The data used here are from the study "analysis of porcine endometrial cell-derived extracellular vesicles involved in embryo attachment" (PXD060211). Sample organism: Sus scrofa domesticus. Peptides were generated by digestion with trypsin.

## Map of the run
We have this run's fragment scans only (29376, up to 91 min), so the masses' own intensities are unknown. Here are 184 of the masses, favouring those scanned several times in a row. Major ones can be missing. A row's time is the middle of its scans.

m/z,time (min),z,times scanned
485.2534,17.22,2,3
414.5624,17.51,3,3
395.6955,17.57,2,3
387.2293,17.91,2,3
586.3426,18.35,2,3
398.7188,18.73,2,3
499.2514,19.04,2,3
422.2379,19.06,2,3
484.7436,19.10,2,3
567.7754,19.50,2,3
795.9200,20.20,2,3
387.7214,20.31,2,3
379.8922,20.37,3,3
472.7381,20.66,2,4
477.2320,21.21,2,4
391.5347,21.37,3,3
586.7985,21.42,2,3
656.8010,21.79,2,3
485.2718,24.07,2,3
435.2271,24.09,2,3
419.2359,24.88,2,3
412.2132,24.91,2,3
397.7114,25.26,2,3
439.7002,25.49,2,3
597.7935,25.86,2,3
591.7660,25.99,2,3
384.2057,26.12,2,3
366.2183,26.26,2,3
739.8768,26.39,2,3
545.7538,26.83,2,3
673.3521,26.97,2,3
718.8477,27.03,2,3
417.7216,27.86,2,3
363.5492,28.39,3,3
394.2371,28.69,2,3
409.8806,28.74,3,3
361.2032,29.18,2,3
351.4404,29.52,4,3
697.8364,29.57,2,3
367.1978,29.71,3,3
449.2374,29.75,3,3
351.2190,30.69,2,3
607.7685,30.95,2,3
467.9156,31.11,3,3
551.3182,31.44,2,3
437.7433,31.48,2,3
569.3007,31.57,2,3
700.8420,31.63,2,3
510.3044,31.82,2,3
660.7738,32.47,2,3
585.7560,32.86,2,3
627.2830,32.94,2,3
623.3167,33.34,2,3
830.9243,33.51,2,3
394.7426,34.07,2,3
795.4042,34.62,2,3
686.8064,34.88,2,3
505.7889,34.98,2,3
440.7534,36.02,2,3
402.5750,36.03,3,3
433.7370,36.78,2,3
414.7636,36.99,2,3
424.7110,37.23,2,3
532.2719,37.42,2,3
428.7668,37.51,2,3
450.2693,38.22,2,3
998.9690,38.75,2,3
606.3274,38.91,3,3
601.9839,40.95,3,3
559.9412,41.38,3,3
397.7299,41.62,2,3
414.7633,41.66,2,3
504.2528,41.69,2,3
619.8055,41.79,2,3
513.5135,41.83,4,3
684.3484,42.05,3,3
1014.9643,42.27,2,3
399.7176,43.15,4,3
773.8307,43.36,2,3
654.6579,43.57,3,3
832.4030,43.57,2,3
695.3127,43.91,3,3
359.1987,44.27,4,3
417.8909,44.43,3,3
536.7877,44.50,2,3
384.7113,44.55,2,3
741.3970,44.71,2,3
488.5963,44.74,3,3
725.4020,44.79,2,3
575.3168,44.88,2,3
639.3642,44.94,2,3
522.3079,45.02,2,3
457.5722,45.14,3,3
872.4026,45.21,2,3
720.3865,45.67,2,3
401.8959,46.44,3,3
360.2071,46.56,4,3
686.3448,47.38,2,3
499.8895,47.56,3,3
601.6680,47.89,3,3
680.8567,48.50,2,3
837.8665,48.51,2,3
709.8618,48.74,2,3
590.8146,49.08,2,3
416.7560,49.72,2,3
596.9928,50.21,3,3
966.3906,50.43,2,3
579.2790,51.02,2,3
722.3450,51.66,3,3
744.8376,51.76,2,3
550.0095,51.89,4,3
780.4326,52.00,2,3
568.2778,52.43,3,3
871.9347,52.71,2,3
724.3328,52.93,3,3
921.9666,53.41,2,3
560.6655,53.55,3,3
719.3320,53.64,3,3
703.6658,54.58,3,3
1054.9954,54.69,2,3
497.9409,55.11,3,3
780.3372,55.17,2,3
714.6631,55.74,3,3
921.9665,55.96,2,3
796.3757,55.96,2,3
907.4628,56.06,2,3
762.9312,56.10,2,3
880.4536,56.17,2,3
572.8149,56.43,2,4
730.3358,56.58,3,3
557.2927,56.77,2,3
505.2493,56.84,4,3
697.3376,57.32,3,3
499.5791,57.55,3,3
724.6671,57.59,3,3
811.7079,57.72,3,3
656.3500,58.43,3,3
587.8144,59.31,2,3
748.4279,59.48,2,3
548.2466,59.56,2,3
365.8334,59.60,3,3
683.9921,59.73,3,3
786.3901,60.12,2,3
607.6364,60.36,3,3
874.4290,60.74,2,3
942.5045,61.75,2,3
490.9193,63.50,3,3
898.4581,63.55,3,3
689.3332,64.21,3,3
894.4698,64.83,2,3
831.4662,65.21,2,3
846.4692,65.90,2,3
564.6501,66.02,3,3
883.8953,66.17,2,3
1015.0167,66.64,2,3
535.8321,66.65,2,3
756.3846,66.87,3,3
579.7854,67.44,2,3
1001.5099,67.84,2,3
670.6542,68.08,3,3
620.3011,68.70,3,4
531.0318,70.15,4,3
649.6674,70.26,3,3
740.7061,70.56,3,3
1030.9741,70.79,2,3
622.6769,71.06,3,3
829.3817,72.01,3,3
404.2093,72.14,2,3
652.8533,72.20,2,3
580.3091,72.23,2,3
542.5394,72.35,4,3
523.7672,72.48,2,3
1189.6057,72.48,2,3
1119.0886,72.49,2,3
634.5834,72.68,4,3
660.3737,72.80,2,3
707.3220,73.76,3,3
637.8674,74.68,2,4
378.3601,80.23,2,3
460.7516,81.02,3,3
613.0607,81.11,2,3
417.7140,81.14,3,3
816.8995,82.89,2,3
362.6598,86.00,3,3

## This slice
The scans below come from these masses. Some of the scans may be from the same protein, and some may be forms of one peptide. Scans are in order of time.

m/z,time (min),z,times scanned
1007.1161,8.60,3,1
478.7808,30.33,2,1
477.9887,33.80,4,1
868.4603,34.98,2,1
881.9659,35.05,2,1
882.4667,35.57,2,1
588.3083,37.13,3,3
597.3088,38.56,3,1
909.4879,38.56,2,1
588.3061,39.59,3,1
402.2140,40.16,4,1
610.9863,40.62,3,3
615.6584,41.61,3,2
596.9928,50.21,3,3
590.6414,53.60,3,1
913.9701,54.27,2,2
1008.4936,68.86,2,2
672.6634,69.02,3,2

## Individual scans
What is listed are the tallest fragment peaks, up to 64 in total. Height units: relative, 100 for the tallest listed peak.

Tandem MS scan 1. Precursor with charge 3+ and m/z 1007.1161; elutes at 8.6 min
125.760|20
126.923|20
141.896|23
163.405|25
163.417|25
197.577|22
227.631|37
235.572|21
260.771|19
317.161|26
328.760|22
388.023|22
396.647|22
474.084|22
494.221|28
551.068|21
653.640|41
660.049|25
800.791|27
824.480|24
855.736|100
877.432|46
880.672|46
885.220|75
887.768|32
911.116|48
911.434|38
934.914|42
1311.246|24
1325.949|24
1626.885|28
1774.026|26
Peak annotations: -
Call: unidentified

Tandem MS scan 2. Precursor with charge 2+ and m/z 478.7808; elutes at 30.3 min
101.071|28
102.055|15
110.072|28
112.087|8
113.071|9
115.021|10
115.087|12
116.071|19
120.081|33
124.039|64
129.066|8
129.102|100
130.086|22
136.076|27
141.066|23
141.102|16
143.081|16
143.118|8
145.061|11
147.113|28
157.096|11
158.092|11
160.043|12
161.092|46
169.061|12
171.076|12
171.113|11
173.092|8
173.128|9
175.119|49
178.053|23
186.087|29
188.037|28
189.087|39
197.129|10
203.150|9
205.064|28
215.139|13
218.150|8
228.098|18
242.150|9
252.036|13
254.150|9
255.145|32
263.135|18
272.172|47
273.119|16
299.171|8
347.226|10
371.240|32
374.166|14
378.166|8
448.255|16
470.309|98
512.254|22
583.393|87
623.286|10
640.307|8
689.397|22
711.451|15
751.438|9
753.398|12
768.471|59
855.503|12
Peak annotations: 101.071 -> Q immonium | 112.087 -> R-NH3 immonium | 158.092 -> y1-NH3 | 161.092 -> a2 | 171.076 -> b2-H2O | 175.119 -> y1 | 189.087 -> b2 | 228.098 -> b3-H2O | 255.145 -> y2-NH3 | 272.172 -> y2 | 273.119 -> SGQ internal | 299.171 -> GQI internal | 371.240 -> y3 | 374.166 -> b4 | 470.309 -> y4 | 583.393 -> y5 | 711.451 -> y6 | 751.438 -> y7-NH3 | 768.471 -> y7 | 855.503 -> y8
Call: TSGQIVVPR (99%)

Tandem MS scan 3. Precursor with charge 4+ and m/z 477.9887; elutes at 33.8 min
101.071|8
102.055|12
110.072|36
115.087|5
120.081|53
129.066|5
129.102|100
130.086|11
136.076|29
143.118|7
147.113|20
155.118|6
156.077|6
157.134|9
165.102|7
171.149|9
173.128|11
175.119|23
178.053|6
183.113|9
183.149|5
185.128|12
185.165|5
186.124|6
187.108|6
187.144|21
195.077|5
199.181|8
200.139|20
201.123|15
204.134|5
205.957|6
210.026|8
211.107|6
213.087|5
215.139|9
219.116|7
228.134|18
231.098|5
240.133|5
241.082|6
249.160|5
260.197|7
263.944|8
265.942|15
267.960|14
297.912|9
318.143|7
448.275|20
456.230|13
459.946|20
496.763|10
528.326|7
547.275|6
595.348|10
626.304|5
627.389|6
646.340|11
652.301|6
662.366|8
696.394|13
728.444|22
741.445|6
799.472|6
Peak annotations: 110.072 -> H immonium | 175.119 -> y1 | 318.143 -> b6-NH3++ | 456.230 -> y4 | 496.763 -> b9++ | 626.304 -> y6-CH4SO | 652.301 -> b6
Call: KVDDGHIININSM[Oxidation]SGHR (60%) / something else (40%)

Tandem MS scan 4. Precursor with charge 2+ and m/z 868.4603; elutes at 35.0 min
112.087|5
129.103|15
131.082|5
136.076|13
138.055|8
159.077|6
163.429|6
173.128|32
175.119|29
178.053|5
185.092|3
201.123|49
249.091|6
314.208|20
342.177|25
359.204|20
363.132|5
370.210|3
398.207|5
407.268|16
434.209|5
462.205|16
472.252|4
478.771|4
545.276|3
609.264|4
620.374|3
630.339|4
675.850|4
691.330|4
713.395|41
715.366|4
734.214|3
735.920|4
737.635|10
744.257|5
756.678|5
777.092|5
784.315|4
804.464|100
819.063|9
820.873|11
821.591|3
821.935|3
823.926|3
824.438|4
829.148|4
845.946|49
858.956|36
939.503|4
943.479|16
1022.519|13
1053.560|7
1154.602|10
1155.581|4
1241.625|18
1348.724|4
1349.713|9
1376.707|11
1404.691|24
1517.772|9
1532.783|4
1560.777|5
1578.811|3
Peak annotations: 112.087 -> R-NH3 immonium | 131.082 -> TG-CO internal | 136.076 -> Y immonium | 159.077 -> TG internal | 173.128 -> a2 | 175.119 -> y1 | 185.092 -> PS internal | 201.123 -> b2 | 314.208 -> b3 | 342.177 -> y3-NH3 | 359.204 -> y3 | 478.771 -> y9++ | 713.395 -> y7 | 858.956 -> parent-H2O++ | 939.503 -> y9-NH3 | 1022.519 -> b9 | 1053.560 -> y10-NH3 | 1154.602 -> y11-NH3 | 1241.625 -> y12-NH3 | 1348.724 -> a13 | 1376.707 -> b13 | 1404.691 -> y13-NH3 | 1517.772 -> y14-NH3 | 1560.777 -> b15
Call: TVIYSTNSRPTGVPSR isolated at M+1 (85%) / something else (15%)

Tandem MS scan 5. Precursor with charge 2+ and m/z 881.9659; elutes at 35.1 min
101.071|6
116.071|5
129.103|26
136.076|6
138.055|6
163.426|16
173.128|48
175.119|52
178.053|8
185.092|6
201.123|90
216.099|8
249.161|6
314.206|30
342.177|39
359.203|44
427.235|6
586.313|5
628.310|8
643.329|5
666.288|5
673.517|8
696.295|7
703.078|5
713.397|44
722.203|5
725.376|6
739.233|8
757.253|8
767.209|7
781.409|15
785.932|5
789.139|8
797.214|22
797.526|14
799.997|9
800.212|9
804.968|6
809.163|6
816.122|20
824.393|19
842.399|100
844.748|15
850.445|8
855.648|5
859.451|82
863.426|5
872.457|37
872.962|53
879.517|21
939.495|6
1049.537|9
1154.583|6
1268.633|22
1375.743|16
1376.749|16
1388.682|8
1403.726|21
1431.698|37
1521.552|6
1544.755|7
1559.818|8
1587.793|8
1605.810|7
Peak annotations: 136.076 -> Y immonium | 173.128 -> a2 | 175.119 -> y1 | 185.092 -> PS internal | 201.123 -> b2 | 216.099 -> NT internal | 314.206 -> b3 | 342.177 -> y3-NH3 | 359.203 -> y3 | 586.313 -> y11++ | 643.329 -> y12++ | 713.397 -> y7 | 781.409 -> y14++ | 872.457 -> parent-H2O++ | 872.962 -> parent-NH3++ | 939.495 -> y9-NH3 | 1049.537 -> b9 | 1154.583 -> y11-NH3 | 1268.633 -> y12-NH3 | 1403.726 -> b13 | 1431.698 -> y13-NH3 | 1559.818 -> a15 | 1587.793 -> b15
Call: TVIYNTNSRPTGVPSR isolated at M+1 (90%)

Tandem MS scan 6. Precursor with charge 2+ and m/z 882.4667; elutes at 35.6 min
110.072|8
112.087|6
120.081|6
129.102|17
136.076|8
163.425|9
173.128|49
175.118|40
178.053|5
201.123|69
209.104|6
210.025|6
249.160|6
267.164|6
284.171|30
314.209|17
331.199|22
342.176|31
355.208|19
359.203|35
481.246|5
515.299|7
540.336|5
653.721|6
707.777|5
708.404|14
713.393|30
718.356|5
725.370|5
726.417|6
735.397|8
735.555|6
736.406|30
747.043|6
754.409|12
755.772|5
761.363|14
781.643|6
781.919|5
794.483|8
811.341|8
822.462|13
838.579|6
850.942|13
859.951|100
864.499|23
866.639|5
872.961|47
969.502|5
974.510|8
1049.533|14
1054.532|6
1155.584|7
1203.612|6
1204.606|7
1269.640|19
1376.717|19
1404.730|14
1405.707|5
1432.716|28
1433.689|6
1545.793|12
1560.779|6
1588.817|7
Peak annotations: 112.087 -> R-NH3 immonium | 136.076 -> Y immonium | 173.128 -> a2 | 175.118 -> y1 | 201.123 -> b2 | 314.209 -> b3 | 342.176 -> y3-NH3 | 355.208 -> RPT internal | 359.203 -> y3 | 515.299 -> y5 | 713.393 -> y7 | 872.961 -> parent-NH3++ | 1049.533 -> b9
Call: TVIYNTNSRPTGVPSR isolated at M+2 (45%) / TVIYNTN[Deamidated]SRPTGVPSR isolated at M+1 (25%) / something else (30%)

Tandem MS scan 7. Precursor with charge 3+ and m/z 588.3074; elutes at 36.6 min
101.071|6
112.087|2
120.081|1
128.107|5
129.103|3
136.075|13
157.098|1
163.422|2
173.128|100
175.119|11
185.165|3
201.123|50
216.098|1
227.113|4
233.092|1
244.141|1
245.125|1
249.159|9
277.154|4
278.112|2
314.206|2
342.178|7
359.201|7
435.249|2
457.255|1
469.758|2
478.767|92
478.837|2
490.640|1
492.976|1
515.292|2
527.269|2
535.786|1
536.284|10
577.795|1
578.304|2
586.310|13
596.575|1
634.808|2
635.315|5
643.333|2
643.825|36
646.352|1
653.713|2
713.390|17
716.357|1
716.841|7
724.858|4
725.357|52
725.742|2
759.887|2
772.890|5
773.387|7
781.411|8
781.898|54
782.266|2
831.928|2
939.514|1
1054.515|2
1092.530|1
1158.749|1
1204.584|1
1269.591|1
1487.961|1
Peak annotations: 112.087 -> R-NH3 immonium | 129.103 -> GV-CO internal | 136.075 -> Y immonium | 157.098 -> GV internal | 173.128 -> a2 | 175.119 -> y1 | 201.123 -> b2 | 216.098 -> TN internal | 244.141 -> y2-H2O | 245.125 -> y2-NH3 | 249.159 -> IY-CO internal | 277.154 -> IY internal | 314.206 -> b3 | 342.178 -> y3-NH3 | 359.201 -> y3 | 435.249 -> y8++ | 469.758 -> y9-H2O++ | 478.767 -> y9++ | 515.292 -> y5 | 527.269 -> y10-NH3++ | 535.786 -> y10++ | 577.795 -> y11-NH3++ | 586.310 -> y11++ | 635.315 -> y12-NH3++ | 643.825 -> y12++ | 713.390 -> y7 | 716.357 -> y13-H2O++ | 716.841 -> y13-NH3++ | 725.357 -> y13++ | 772.890 -> y14-H2O++ | 773.387 -> y14-NH3++ | 781.898 -> y14++
Call: TVIYS[Formyl]TNSRPTGVPSR (90%)

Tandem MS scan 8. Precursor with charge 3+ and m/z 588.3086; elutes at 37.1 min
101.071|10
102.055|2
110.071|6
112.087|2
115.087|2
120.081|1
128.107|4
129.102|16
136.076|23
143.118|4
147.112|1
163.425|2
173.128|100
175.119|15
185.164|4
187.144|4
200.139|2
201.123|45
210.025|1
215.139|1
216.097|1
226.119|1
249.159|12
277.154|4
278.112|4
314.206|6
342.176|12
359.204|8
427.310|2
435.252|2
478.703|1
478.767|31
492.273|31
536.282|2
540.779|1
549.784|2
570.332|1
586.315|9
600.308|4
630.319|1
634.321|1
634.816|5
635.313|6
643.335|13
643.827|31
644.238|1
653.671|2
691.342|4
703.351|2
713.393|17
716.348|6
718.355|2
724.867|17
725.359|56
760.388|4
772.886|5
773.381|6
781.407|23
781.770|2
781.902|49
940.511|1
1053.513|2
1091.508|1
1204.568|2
Peak annotations: 112.087 -> R-NH3 immonium | 136.076 -> Y immonium | 173.128 -> a2 | 175.119 -> y1 | 201.123 -> b2 | 216.097 -> NT internal | 249.159 -> IY-CO internal | 277.154 -> IY internal | 278.112 -> YN internal | 314.206 -> b3 | 342.176 -> y3-NH3 | 359.204 -> y3 | 435.252 -> y8++ | 478.767 -> y9++ | 536.282 -> y10++ | 634.816 -> y12-H2O++ | 635.313 -> y12-NH3++ | 643.827 -> y12++ | 713.393 -> y7 | 716.348 -> y13-H2O++ | 725.359 -> y13++ | 773.381 -> y14-NH3++ | 781.902 -> y14++
Call: TVIYNTN[Deamidated]SRPTGVPSR (50%) / TVIYN[Deamidated]TNSRPTGVPSR (45%)

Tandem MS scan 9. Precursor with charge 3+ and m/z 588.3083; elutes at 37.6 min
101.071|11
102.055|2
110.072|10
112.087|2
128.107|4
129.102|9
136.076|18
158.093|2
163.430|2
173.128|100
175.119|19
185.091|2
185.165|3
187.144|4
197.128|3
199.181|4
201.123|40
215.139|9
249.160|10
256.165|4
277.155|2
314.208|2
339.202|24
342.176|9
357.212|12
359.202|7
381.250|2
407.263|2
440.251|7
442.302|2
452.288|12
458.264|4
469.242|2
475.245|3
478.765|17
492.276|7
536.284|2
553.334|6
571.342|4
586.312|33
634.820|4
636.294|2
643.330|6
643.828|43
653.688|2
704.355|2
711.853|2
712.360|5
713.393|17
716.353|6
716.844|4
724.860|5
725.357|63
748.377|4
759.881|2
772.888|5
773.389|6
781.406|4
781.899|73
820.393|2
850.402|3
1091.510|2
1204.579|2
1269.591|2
Peak annotations: 112.087 -> R-NH3 immonium | 136.076 -> Y immonium | 158.093 -> y1-NH3 | 173.128 -> a2 | 175.119 -> y1 | 185.091 -> PS internal | 197.128 -> VP internal | 201.123 -> b2 | 249.160 -> IY-CO internal | 277.155 -> IY internal | 314.208 -> b3 | 342.176 -> y3-NH3 | 359.202 -> y3 | 478.765 -> y9++ | 586.312 -> y11++ | 634.820 -> y12-H2O++ | 643.828 -> y12++ | 713.393 -> y7 | 716.353 -> y13-H2O++ | 716.844 -> y13-NH3++ | 725.357 -> y13++ | 772.888 -> y14-H2O++ | 773.389 -> y14-NH3++ | 781.899 -> y14++
Call: TVIYN[Deamidated]TNSRPTGVPSR (80%) / TVIYNTN[Deamidated]SRPTGVPSR (15%)

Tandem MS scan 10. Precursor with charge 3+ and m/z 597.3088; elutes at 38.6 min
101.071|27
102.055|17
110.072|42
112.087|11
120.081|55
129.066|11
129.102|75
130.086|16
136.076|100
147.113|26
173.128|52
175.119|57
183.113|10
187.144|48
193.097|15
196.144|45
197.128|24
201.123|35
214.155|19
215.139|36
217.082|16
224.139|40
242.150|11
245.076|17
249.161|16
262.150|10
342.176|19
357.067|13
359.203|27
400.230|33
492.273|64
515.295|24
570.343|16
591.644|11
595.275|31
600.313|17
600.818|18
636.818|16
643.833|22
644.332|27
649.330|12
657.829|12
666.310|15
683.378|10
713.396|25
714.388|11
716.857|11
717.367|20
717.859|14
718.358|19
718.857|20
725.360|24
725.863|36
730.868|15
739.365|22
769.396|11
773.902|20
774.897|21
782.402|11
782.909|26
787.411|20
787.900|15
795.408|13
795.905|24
Peak annotations: 112.087 -> R-NH3 immonium | 136.076 -> Y immonium | 173.128 -> a2 | 175.119 -> y1 | 183.113 -> b2-H2O | 201.123 -> b2 | 262.150 -> y2 | 342.176 -> y3-NH3 | 359.203 -> y3 | 515.295 -> y5 | 591.644 -> parent-NH3+++ | 600.313 -> y11++ | 600.818 -> y11++ isotope | 657.829 -> b12-H2O++ | 713.396 -> y7 | 795.408 -> y14++ | 795.905 -> y14++ isotope
Call: TVIYNTNS[Formyl]RPTGVPSR (25%) / TVIYNT[Formyl]NSRPTGVPSR (15%) / something else (60%)

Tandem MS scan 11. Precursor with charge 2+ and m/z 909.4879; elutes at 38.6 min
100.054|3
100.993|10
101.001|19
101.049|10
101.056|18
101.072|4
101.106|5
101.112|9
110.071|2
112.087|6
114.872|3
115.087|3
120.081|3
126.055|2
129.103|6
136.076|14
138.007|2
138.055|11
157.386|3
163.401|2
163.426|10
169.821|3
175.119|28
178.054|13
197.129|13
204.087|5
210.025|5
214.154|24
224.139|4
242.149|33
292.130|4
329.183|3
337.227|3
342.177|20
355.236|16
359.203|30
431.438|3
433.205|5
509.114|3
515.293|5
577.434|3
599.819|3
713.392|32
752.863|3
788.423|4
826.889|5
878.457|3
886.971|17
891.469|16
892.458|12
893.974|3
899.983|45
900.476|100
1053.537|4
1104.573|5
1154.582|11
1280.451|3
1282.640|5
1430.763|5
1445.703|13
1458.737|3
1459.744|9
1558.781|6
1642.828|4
Peak annotations: 101.072 -> a1 | 112.087 -> R-NH3 immonium | 136.076 -> Y immonium | 175.119 -> y1 | 197.129 -> VP internal | 214.154 -> a2 | 224.139 -> b2-H2O | 242.149 -> b2 | 292.130 -> YQ internal | 337.227 -> b3-H2O | 342.177 -> y3-NH3 | 355.236 -> b3 | 359.203 -> y3 | 515.293 -> y5 | 713.392 -> y7 | 788.423 -> y14++ | 899.983 -> parent-H2O++ | 900.476 -> parent-NH3++ | 1053.537 -> y10-NH3 | 1104.573 -> b9 | 1154.582 -> y11-NH3 | 1282.640 -> y12-NH3 | 1445.703 -> y13-NH3 | 1558.781 -> y14-NH3 | 1642.828 -> b15
Call: QLIYQTNSRPTGVPSR isolated at M+1 (80%) / something else (20%)

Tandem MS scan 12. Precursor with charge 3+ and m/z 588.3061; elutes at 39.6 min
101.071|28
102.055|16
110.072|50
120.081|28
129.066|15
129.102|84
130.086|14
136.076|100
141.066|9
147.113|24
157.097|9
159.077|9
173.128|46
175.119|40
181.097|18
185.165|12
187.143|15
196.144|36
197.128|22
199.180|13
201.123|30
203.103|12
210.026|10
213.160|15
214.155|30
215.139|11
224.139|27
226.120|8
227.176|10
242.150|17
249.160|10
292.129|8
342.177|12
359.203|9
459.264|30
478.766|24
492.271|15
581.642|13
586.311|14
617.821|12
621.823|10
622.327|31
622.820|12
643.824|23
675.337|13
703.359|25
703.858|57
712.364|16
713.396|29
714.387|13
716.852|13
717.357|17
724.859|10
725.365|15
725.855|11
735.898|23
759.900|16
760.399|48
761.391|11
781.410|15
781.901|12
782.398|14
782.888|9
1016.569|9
Same precursor as scan 7, but 3 min later. Recurring here: scan 7's y1, y3, y7, y9++, y11++, y12++, y13++ and y14++.
Peak annotations: 136.076 -> Y immonium | 173.128 -> a2 | 175.119 -> y1 | 201.123 -> b2 | 342.177 -> y3-NH3 | 359.203 -> y3 | 459.264 -> b4-H2O | 478.766 -> y9++ | 586.311 -> y11++ | 643.824 -> y12++ | 675.337 -> b6-H2O | 713.396 -> y7 | 716.852 -> y13-NH3++ | 717.357 -> y13-NH3++ isotope | 725.365 -> y13++ | 781.901 -> y14++ | 782.398 -> y14++ isotope
Call: TVIYS[Formyl]TNSRPTGVPSR (85%) / something else (15%)

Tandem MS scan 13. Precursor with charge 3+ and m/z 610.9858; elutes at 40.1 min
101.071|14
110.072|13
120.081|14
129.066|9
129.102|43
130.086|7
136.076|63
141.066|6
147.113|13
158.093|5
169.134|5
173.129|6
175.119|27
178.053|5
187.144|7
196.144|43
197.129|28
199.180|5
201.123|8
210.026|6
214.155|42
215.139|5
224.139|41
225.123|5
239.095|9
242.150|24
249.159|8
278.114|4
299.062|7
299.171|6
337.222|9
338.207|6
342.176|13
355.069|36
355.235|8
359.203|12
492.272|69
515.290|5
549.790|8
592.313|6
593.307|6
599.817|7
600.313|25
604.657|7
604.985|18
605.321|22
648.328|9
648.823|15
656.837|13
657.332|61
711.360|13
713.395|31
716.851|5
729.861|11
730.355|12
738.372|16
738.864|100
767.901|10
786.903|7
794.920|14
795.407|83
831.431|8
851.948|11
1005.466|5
Peak annotations: 101.071 -> a1 | 136.076 -> Y immonium | 158.093 -> y1-NH3 | 169.134 -> VP-CO internal | 175.119 -> y1 | 197.129 -> VP internal | 214.155 -> a2 | 224.139 -> b2-H2O | 225.123 -> b2-NH3 | 242.150 -> b2 | 337.222 -> b3-H2O | 338.207 -> b3-NH3 | 342.176 -> y3-NH3 | 355.235 -> b3 | 359.203 -> y3 | 492.272 -> y9++ | 515.290 -> y5 | 599.817 -> y11++ | 604.985 -> parent-H2O+++ | 605.321 -> parent-H2O+++ isotope | 648.328 -> y12-H2O++ | 648.823 -> y12-NH3++ | 657.332 -> y12++ | 713.395 -> y7 | 729.861 -> y13-H2O++ | 730.355 -> y13-NH3++ | 738.864 -> y13++ | 795.407 -> y14++ | 851.948 -> y15++
Call: QLIYS[Formyl]TNNRPTGVPSR (85%) / something else (15%)

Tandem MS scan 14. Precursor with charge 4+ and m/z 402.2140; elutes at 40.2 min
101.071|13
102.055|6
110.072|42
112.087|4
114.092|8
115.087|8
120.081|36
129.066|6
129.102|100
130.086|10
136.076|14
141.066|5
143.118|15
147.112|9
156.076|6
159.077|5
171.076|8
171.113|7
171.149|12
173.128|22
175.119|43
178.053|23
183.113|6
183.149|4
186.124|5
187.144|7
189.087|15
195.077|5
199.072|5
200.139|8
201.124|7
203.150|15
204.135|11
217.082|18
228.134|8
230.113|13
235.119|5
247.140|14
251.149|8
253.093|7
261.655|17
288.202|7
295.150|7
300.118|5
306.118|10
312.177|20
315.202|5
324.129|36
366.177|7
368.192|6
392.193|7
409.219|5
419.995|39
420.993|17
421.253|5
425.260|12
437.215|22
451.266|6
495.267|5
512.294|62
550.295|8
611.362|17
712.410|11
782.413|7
Peak annotations: 101.071 -> Q immonium | 110.072 -> H immonium | 112.087 -> R-NH3 immonium | 159.077 -> a2 | 175.119 -> y1 | 295.150 -> y2-NH3 | 306.118 -> b3-H2O | 312.177 -> y2 | 324.129 -> b3 | 366.177 -> DHL internal | 409.219 -> a4 | 425.260 -> y3 | 437.215 -> b4 | 495.267 -> y4-NH3 | 512.294 -> y4 | 550.295 -> b5 | 611.362 -> y5 | 712.410 -> y6
Call: ADHLIQTDTVSLHR (99%)

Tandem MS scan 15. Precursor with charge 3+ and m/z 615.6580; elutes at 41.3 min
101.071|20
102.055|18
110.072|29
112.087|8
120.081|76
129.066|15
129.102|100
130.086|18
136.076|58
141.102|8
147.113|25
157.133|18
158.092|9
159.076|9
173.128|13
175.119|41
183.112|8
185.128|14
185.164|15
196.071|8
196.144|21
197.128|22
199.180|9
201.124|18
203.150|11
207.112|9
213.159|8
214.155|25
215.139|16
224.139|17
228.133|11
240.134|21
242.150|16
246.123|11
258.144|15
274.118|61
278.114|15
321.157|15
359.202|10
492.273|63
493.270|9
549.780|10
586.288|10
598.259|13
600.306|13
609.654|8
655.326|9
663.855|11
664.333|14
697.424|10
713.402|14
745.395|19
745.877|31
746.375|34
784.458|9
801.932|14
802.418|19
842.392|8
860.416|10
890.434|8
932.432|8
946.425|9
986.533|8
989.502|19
Peak annotations: 101.071 -> a1 | 112.087 -> R-NH3 immonium | 136.076 -> Y immonium | 158.092 -> y1-NH3 | 175.119 -> y1 | 214.155 -> a2 | 224.139 -> b2-H2O | 240.134 -> TGV-H2O internal | 242.150 -> b2 | 258.144 -> TGV internal | 359.202 -> y3 | 549.780 -> y10++ | 600.306 -> y11++ | 609.654 -> parent-H2O+++ | 655.326 -> y12-H2O++ | 664.333 -> y12++ | 713.402 -> y7 | 745.877 -> y13++ | 746.375 -> y13++ isotope | 802.418 -> y14++
Call: QLIYQTNS[Formyl]RPTGVPSR (75%) / QLIYQT[Formyl]NSRPTGVPSR (10%) / something else (15%)

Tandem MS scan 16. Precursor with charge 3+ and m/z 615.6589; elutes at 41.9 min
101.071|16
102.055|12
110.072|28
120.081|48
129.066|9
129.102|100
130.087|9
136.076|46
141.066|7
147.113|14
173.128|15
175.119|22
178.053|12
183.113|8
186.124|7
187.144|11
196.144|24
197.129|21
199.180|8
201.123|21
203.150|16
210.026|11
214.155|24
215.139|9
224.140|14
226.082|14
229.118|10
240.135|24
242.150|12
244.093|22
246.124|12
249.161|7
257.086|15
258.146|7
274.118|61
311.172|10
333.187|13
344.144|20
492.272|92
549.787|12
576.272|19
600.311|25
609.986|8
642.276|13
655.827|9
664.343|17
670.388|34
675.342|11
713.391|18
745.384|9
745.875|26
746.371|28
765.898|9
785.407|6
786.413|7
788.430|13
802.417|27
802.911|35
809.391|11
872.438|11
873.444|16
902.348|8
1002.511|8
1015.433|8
Peak annotations: 101.071 -> a1 | 136.076 -> Y immonium | 175.119 -> y1 | 214.155 -> a2 | 224.140 -> b2-H2O | 242.150 -> b2 | 258.146 -> y5++ | 549.787 -> y10++ | 600.311 -> y11++ | 609.986 -> parent-NH3+++ | 655.827 -> y12-NH3++ | 664.343 -> y12++ | 713.391 -> y7 | 745.875 -> y13++ | 746.371 -> y13++ isotope | 802.417 -> y14++
Call: QLIYQTNS[Formyl]RPTGVPSR (75%) / something else (25%)

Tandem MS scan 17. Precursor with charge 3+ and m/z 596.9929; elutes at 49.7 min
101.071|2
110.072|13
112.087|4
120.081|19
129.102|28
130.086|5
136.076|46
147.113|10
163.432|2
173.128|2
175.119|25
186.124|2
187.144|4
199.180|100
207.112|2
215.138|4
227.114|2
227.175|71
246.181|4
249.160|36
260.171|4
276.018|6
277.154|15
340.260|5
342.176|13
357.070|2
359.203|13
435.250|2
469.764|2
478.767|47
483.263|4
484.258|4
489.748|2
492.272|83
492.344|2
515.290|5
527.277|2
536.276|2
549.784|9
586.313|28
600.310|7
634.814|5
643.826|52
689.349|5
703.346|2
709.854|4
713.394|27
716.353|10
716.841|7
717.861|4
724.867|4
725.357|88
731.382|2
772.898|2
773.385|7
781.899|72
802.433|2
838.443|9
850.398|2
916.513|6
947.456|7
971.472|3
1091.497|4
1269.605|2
Peak annotations: 112.087 -> R-NH3 immonium | 136.076 -> Y immonium | 175.119 -> y1 | 199.180 -> a2 | 227.175 -> b2 | 249.160 -> IY-CO internal | 277.154 -> IY internal | 340.260 -> b3 | 342.176 -> y3-NH3 | 359.203 -> y3 | 435.250 -> y8++ | 469.764 -> y9-H2O++ | 478.767 -> y9++ | 515.290 -> y5 | 527.277 -> y10-NH3++ | 586.313 -> y11++ | 634.814 -> y12-H2O++ | 643.826 -> y12++ | 713.394 -> y7 | 716.353 -> y13-H2O++ | 716.841 -> y13-NH3++ | 725.357 -> y13++ | 772.898 -> y14-H2O++ | 773.385 -> y14-NH3++ | 781.899 -> y14++ | 838.443 -> y15++
Call: LLIYS[Formyl]TNSRPTGVPSR (40%) / LLIYSTNS[Formyl]RPTGVPSR (35%) / LLIYST[Formyl]NSRPTGVPSR (10%) / something else (15%)

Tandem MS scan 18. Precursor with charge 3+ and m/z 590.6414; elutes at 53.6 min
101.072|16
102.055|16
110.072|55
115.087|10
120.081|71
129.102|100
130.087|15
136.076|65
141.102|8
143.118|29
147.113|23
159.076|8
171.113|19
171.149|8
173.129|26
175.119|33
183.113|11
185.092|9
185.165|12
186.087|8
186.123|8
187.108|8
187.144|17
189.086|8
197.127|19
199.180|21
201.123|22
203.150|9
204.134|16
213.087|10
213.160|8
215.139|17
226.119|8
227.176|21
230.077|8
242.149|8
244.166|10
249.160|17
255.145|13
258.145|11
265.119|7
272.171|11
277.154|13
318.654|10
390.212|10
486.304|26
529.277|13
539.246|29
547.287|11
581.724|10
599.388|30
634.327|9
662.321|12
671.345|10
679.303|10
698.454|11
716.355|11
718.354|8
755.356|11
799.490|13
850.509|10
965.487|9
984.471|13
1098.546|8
Peak annotations: 102.055 -> E immonium | 175.119 -> y1 | 255.145 -> y2-NH3 | 272.171 -> y2 | 486.304 -> y4 | 539.246 -> b6 | 599.388 -> y5 | 698.454 -> y6
Call: PPEGSAPM[Oxidation]TSTVITIPR (90%)

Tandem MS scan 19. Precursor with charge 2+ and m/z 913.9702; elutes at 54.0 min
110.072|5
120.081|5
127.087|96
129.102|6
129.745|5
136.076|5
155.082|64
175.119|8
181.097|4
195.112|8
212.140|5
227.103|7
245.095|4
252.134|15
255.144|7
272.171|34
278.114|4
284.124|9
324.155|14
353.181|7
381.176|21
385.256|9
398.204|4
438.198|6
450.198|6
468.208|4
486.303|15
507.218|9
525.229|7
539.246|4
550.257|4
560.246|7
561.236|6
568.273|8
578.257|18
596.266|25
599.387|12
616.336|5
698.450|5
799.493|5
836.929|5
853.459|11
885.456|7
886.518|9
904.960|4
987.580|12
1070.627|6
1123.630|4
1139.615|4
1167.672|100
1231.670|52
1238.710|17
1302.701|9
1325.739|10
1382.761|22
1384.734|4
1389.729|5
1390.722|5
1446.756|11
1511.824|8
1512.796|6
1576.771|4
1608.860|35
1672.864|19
Relative to scan 18, this peptide measures about 57.02 Da heavier. Recurring here: that scan's y1, y2, y4, y5 and y6. Moved by the same mass: that scan's b6 to 596.266 (b7 here).
Peak annotations: 127.087 -> a2 | 155.082 -> b2 | 175.119 -> y1 | 195.112 -> PP internal | 227.103 -> PE internal | 245.095 -> PM[Oxidation] internal | 252.134 -> b3 | 255.144 -> y2-NH3 | 272.171 -> y2 | 284.124 -> PEG internal | 324.155 -> PPE internal | 353.181 -> a4 | 381.176 -> b4 | 385.256 -> y3 | 438.198 -> b5 | 468.208 -> PPEGS internal | 486.303 -> y4 | 507.218 -> b6-H2O | 525.229 -> b6 | 539.246 -> PPEGSA internal | 568.273 -> a7 | 578.257 -> b7-H2O | 596.266 -> b7 | 599.387 -> y5 | 616.336 -> y11++ | 698.450 -> y6 | 799.493 -> y7 | 836.929 -> y16++ | 853.459 -> y17-CH4SO++ | 885.456 -> y17++ | 904.960 -> parent-H2O++ | 987.580 -> y9 | 1167.672 -> y11-CH4SO | 1231.670 -> y11 | 1238.710 -> y12-CH4SO | 1302.701 -> y12 | 1325.739 -> y13-CH4SO | 1382.761 -> y14-CH4SO | 1389.729 -> y13 | 1390.722 -> y13 isotope | 1446.756 -> y14 | 1608.860 -> y16-CH4SO | 1672.864 -> y16
Call: GPPEGSAPM[Oxidation]TSTVITIPR (99%)

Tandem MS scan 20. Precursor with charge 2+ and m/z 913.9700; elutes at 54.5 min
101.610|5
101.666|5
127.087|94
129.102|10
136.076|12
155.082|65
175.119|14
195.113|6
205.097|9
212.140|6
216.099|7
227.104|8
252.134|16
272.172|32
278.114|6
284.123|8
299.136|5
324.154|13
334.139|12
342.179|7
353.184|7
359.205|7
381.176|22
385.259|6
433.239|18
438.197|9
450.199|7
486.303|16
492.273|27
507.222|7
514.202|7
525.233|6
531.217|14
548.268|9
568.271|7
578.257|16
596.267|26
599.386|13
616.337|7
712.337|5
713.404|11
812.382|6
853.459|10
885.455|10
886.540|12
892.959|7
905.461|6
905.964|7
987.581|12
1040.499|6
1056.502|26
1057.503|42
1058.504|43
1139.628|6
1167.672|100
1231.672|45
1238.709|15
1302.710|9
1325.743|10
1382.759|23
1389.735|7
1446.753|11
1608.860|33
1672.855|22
Same precursor as scan 19. Recurring here: scan 19's y9, y11, y11++, y12, y13, y14, y16 and y17++.
Peak annotations: 127.087 -> a2 | 155.082 -> b2 | 175.119 -> y1 | 195.113 -> PP internal | 216.099 -> GSA internal | 227.104 -> PE internal | 252.134 -> b3 | 272.172 -> y2 | 284.123 -> PEG internal | 324.154 -> PPE internal | 353.184 -> a4 | 381.176 -> b4 | 385.259 -> y3 | 438.197 -> b5 | 486.303 -> y4 | 507.222 -> b6-H2O | 525.233 -> b6 | 568.271 -> a7 | 578.257 -> b7-H2O | 596.267 -> b7 | 599.386 -> y5 | 616.337 -> y11++ | 853.459 -> y17-CH4SO++ | 885.455 -> y17++ | 886.540 -> y8 | 905.461 -> parent-NH3++ | 905.964 -> parent-NH3++ isotope | 987.581 -> y9 | 1167.672 -> y11-CH4SO | 1231.672 -> y11 | 1238.709 -> y12-CH4SO | 1302.710 -> y12 | 1325.743 -> y13-CH4SO | 1382.759 -> y14-CH4SO | 1389.735 -> y13 | 1446.753 -> y14 | 1608.860 -> y16-CH4SO | 1672.855 -> y16
Call: GPPEGSAPM[Oxidation]TSTVITIPR (99%)

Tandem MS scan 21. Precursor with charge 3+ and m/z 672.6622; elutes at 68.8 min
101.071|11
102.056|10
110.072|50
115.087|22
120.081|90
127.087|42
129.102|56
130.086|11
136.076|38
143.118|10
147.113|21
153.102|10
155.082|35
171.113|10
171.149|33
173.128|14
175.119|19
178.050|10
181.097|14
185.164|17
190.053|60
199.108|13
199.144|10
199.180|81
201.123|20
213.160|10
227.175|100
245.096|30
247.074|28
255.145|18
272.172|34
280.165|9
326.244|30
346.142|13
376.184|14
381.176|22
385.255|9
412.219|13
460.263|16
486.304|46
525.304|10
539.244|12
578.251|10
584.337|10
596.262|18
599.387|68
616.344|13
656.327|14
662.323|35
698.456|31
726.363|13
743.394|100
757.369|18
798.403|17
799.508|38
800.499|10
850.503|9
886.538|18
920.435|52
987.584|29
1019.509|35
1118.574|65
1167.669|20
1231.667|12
Against scan 19, the neutral mass is about 189.04 Da heavier. Recurring here: scan 19's y3, y4, y5, y6, y7, y9, y11 and y11++.
Peak annotations: 102.056 -> E immonium | 175.119 -> y1 | 190.053 -> b1 | 247.074 -> b2 | 255.145 -> y2-NH3 | 272.172 -> y2 | 346.142 -> PM[Oxidation]T internal | 381.176 -> GPPE internal | 385.255 -> y3 | 486.304 -> y4 | 539.244 -> PPEGSA internal | 584.337 -> y11-CH4SO++ | 599.387 -> y5 | 616.344 -> y11++ | 698.456 -> y6 | 799.508 -> y7 | 886.538 -> y8 | 987.584 -> y9 | 1167.669 -> y11-CH4SO | 1231.667 -> y11
Call: [Acetyl]-M[Oxidation]GPPEGSAPM[Oxidation]TSTVITIPR (99%)

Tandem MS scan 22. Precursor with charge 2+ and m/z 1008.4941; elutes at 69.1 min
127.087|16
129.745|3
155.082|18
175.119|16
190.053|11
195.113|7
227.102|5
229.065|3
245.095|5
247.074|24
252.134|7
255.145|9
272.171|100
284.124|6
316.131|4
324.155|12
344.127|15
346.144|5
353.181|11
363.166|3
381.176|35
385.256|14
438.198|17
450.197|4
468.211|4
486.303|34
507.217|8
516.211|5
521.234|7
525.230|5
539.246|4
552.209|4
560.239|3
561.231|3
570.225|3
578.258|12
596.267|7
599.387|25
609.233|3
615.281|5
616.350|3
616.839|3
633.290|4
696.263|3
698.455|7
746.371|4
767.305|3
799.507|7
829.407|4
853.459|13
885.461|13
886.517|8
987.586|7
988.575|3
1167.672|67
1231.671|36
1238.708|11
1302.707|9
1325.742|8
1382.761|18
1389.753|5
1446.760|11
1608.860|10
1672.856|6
The same neutral mass as scan 21, in a different charge state and at about the same time. Recurring here: scan 21's y2, y3, y4, y5, y6, y7, y9 and y11.
Peak annotations: 127.087 -> GP-CO internal | 155.082 -> GP internal | 175.119 -> y1 | 190.053 -> b1 | 195.113 -> PP internal | 227.102 -> PE internal | 229.065 -> b2-H2O | 245.095 -> PM[Oxidation] internal | 247.074 -> b2 | 252.134 -> GPP internal | 255.145 -> y2-NH3 | 272.171 -> y2 | 284.124 -> PEG internal | 316.131 -> a3 | 324.155 -> PPE internal | 344.127 -> b3 | 346.144 -> PM[Oxidation]T internal | 381.176 -> GPPE internal | 385.256 -> y3 | 468.211 -> PPEGS internal | 486.303 -> y4 | 539.246 -> PPEGSA internal | 552.209 -> b5-H2O | 570.225 -> b5 | 599.387 -> y5 | 609.233 -> b6-H2O | 633.290 -> PM[Oxidation]TSTV internal | 696.263 -> b7-H2O | 698.455 -> y6 | 767.305 -> b8-H2O | 799.507 -> y7 | 853.459 -> y17-CH4SO++ | 885.461 -> y17++ | 987.586 -> y9 | 1167.672 -> y11-CH4SO | 1231.671 -> y11 | 1238.708 -> y12-CH4SO | 1302.707 -> y12 | 1325.742 -> y13-CH4SO | 1382.761 -> y14-CH4SO | 1446.760 -> y14 | 1608.860 -> y16-CH4SO | 1672.856 -> y16
Call: [Acetyl]-M[Oxidation]GPPEGSAPM[Oxidation]TSTVITIPR (99%)

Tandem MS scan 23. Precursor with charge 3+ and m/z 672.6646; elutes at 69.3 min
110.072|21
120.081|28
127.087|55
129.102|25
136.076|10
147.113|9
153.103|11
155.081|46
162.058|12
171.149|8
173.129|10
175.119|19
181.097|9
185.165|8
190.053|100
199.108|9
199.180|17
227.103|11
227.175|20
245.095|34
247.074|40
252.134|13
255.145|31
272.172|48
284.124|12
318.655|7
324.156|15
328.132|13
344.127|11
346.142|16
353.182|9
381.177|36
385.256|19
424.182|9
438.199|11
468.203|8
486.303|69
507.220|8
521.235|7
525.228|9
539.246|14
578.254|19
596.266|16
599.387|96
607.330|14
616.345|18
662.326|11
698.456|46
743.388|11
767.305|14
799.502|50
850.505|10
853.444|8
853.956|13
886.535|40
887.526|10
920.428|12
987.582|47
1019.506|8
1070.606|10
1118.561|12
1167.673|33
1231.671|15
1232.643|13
Same neutral mass as scan 22, at another charge and at about the same time. Recurring here: that scan's y2, y3, y4, y5, y6, y7, y9 and y11.
Peak annotations: 127.087 -> GP-CO internal | 155.081 -> GP internal | 162.058 -> a1 | 175.119 -> y1 | 190.053 -> b1 | 199.108 -> PE-CO internal | 227.103 -> PE internal | 245.095 -> PM[Oxidation] internal | 247.074 -> b2 | 252.134 -> GPP internal | 255.145 -> y2-NH3 | 272.172 -> y2 | 284.124 -> PEG internal | 324.156 -> PPE internal | 328.132 -> PM[Oxidation]T-H2O internal | 344.127 -> b3 | 346.142 -> PM[Oxidation]T internal | 381.177 -> GPPE internal | 385.256 -> y3 | 486.303 -> y4 | 539.246 -> PPEGSA internal | 599.387 -> y5 | 607.330 -> y11-H2O++ | 616.345 -> y11++ | 698.456 -> y6 | 767.305 -> b8-H2O | 799.502 -> y7 | 886.535 -> y8 | 987.582 -> y9 | 1167.673 -> y11-CH4SO | 1231.671 -> y11
Call: [Acetyl]-M[Oxidation]GPPEGSAPM[Oxidation]TSTVITIPR (99%)

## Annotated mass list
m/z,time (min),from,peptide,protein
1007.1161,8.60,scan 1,no label,-
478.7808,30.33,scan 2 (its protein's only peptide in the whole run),TSGQIVVPR,ITPA (rests on one peptide)
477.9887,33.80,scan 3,KVDDGHIININSM[Oxidation]SGHR (uncertain),"DHRS11, if the peptide is right"
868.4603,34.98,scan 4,TVIYSTNSRPTGVPSR isolated at M+1,a variant or close relative of Ig-like domain-containing protein (A0A8D0YX64)
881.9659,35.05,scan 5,TVIYNTNSRPTGVPSR isolated at M+1,a variant or close relative of Ig-like domain-containing protein (A0A8D0YX64)
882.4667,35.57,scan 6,TVIYNTNSRPTGVPSR isolated at M+2 (only a guess),"a variant or close relative of Ig-like domain-containing protein (A0A8D0YX64), if the peptide is right"
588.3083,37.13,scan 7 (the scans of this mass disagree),TVIYS[Formyl]TNSRPTGVPSR,a variant or close relative of Ig-like domain-containing protein (A0A8D0YX64)
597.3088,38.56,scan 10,TVIYNTNS[Formyl]RPTGVPSR (only a guess),"a variant or close relative of Ig-like domain-containing protein (A0A8D0YX64), if the peptide is right"
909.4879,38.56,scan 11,QLIYQTNSRPTGVPSR isolated at M+1 (uncertain),"a variant or close relative of Ig-like domain-containing protein (A0A8D0YX64), if the peptide is right"
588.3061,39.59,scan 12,TVIYS[Formyl]TNSRPTGVPSR,a variant or close relative of Ig-like domain-containing protein (A0A8D0YX64)
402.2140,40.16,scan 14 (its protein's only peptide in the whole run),ADHLIQTDTVSLHR,RAB9A (rests on one peptide)
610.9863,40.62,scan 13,QLIYS[Formyl]TNNRPTGVPSR,a variant or close relative of Ig-like domain-containing protein (A0A8D0YX64)
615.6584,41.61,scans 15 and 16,QLIYQTNS[Formyl]RPTGVPSR (uncertain),"a variant or close relative of Ig-like domain-containing protein (A0A8D0YX64), if the peptide is right"
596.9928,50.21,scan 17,LLIYS[Formyl]TNSRPTGVPSR (site uncertain),a variant or close relative of Ig-like domain-containing protein (A0A8D0YX64)
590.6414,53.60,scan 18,PPEGSAPM[Oxidation]TSTVITIPR,Interferon-induced transmembrane protein 1 (A0A8D1TSV5)
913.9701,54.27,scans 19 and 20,GPPEGSAPM[Oxidation]TSTVITIPR,Interferon-induced transmembrane protein 1 (A0A8D1TSV5)
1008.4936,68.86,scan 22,[Acetyl]-M[Oxidation]GPPEGSAPM[Oxidation]TSTVITIPR,Interferon-induced transmembrane protein 1 (A0A8D1TSV5)
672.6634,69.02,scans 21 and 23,[Acetyl]-M[Oxidation]GPPEGSAPM[Oxidation]TSTVITIPR,Interferon-induced transmembrane protein 1 (A0A8D1TSV5)

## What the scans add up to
- Scans 4, 5, 7, 8, 9, 12, 13 and 17: 4 peptides of Ig-like domain-containing protein (A0A8D0YX64) or of its close relatives. Scans 6, 10, 11, 15 and 16 may belong here too.
- Scans 18, 19, 20, 21, 22 and 23: 3 peptides of Interferon-induced transmembrane protein 1 (LOC102161418, A0A8D1TSV5). These scans cover residues 64-82 of its 171 residues.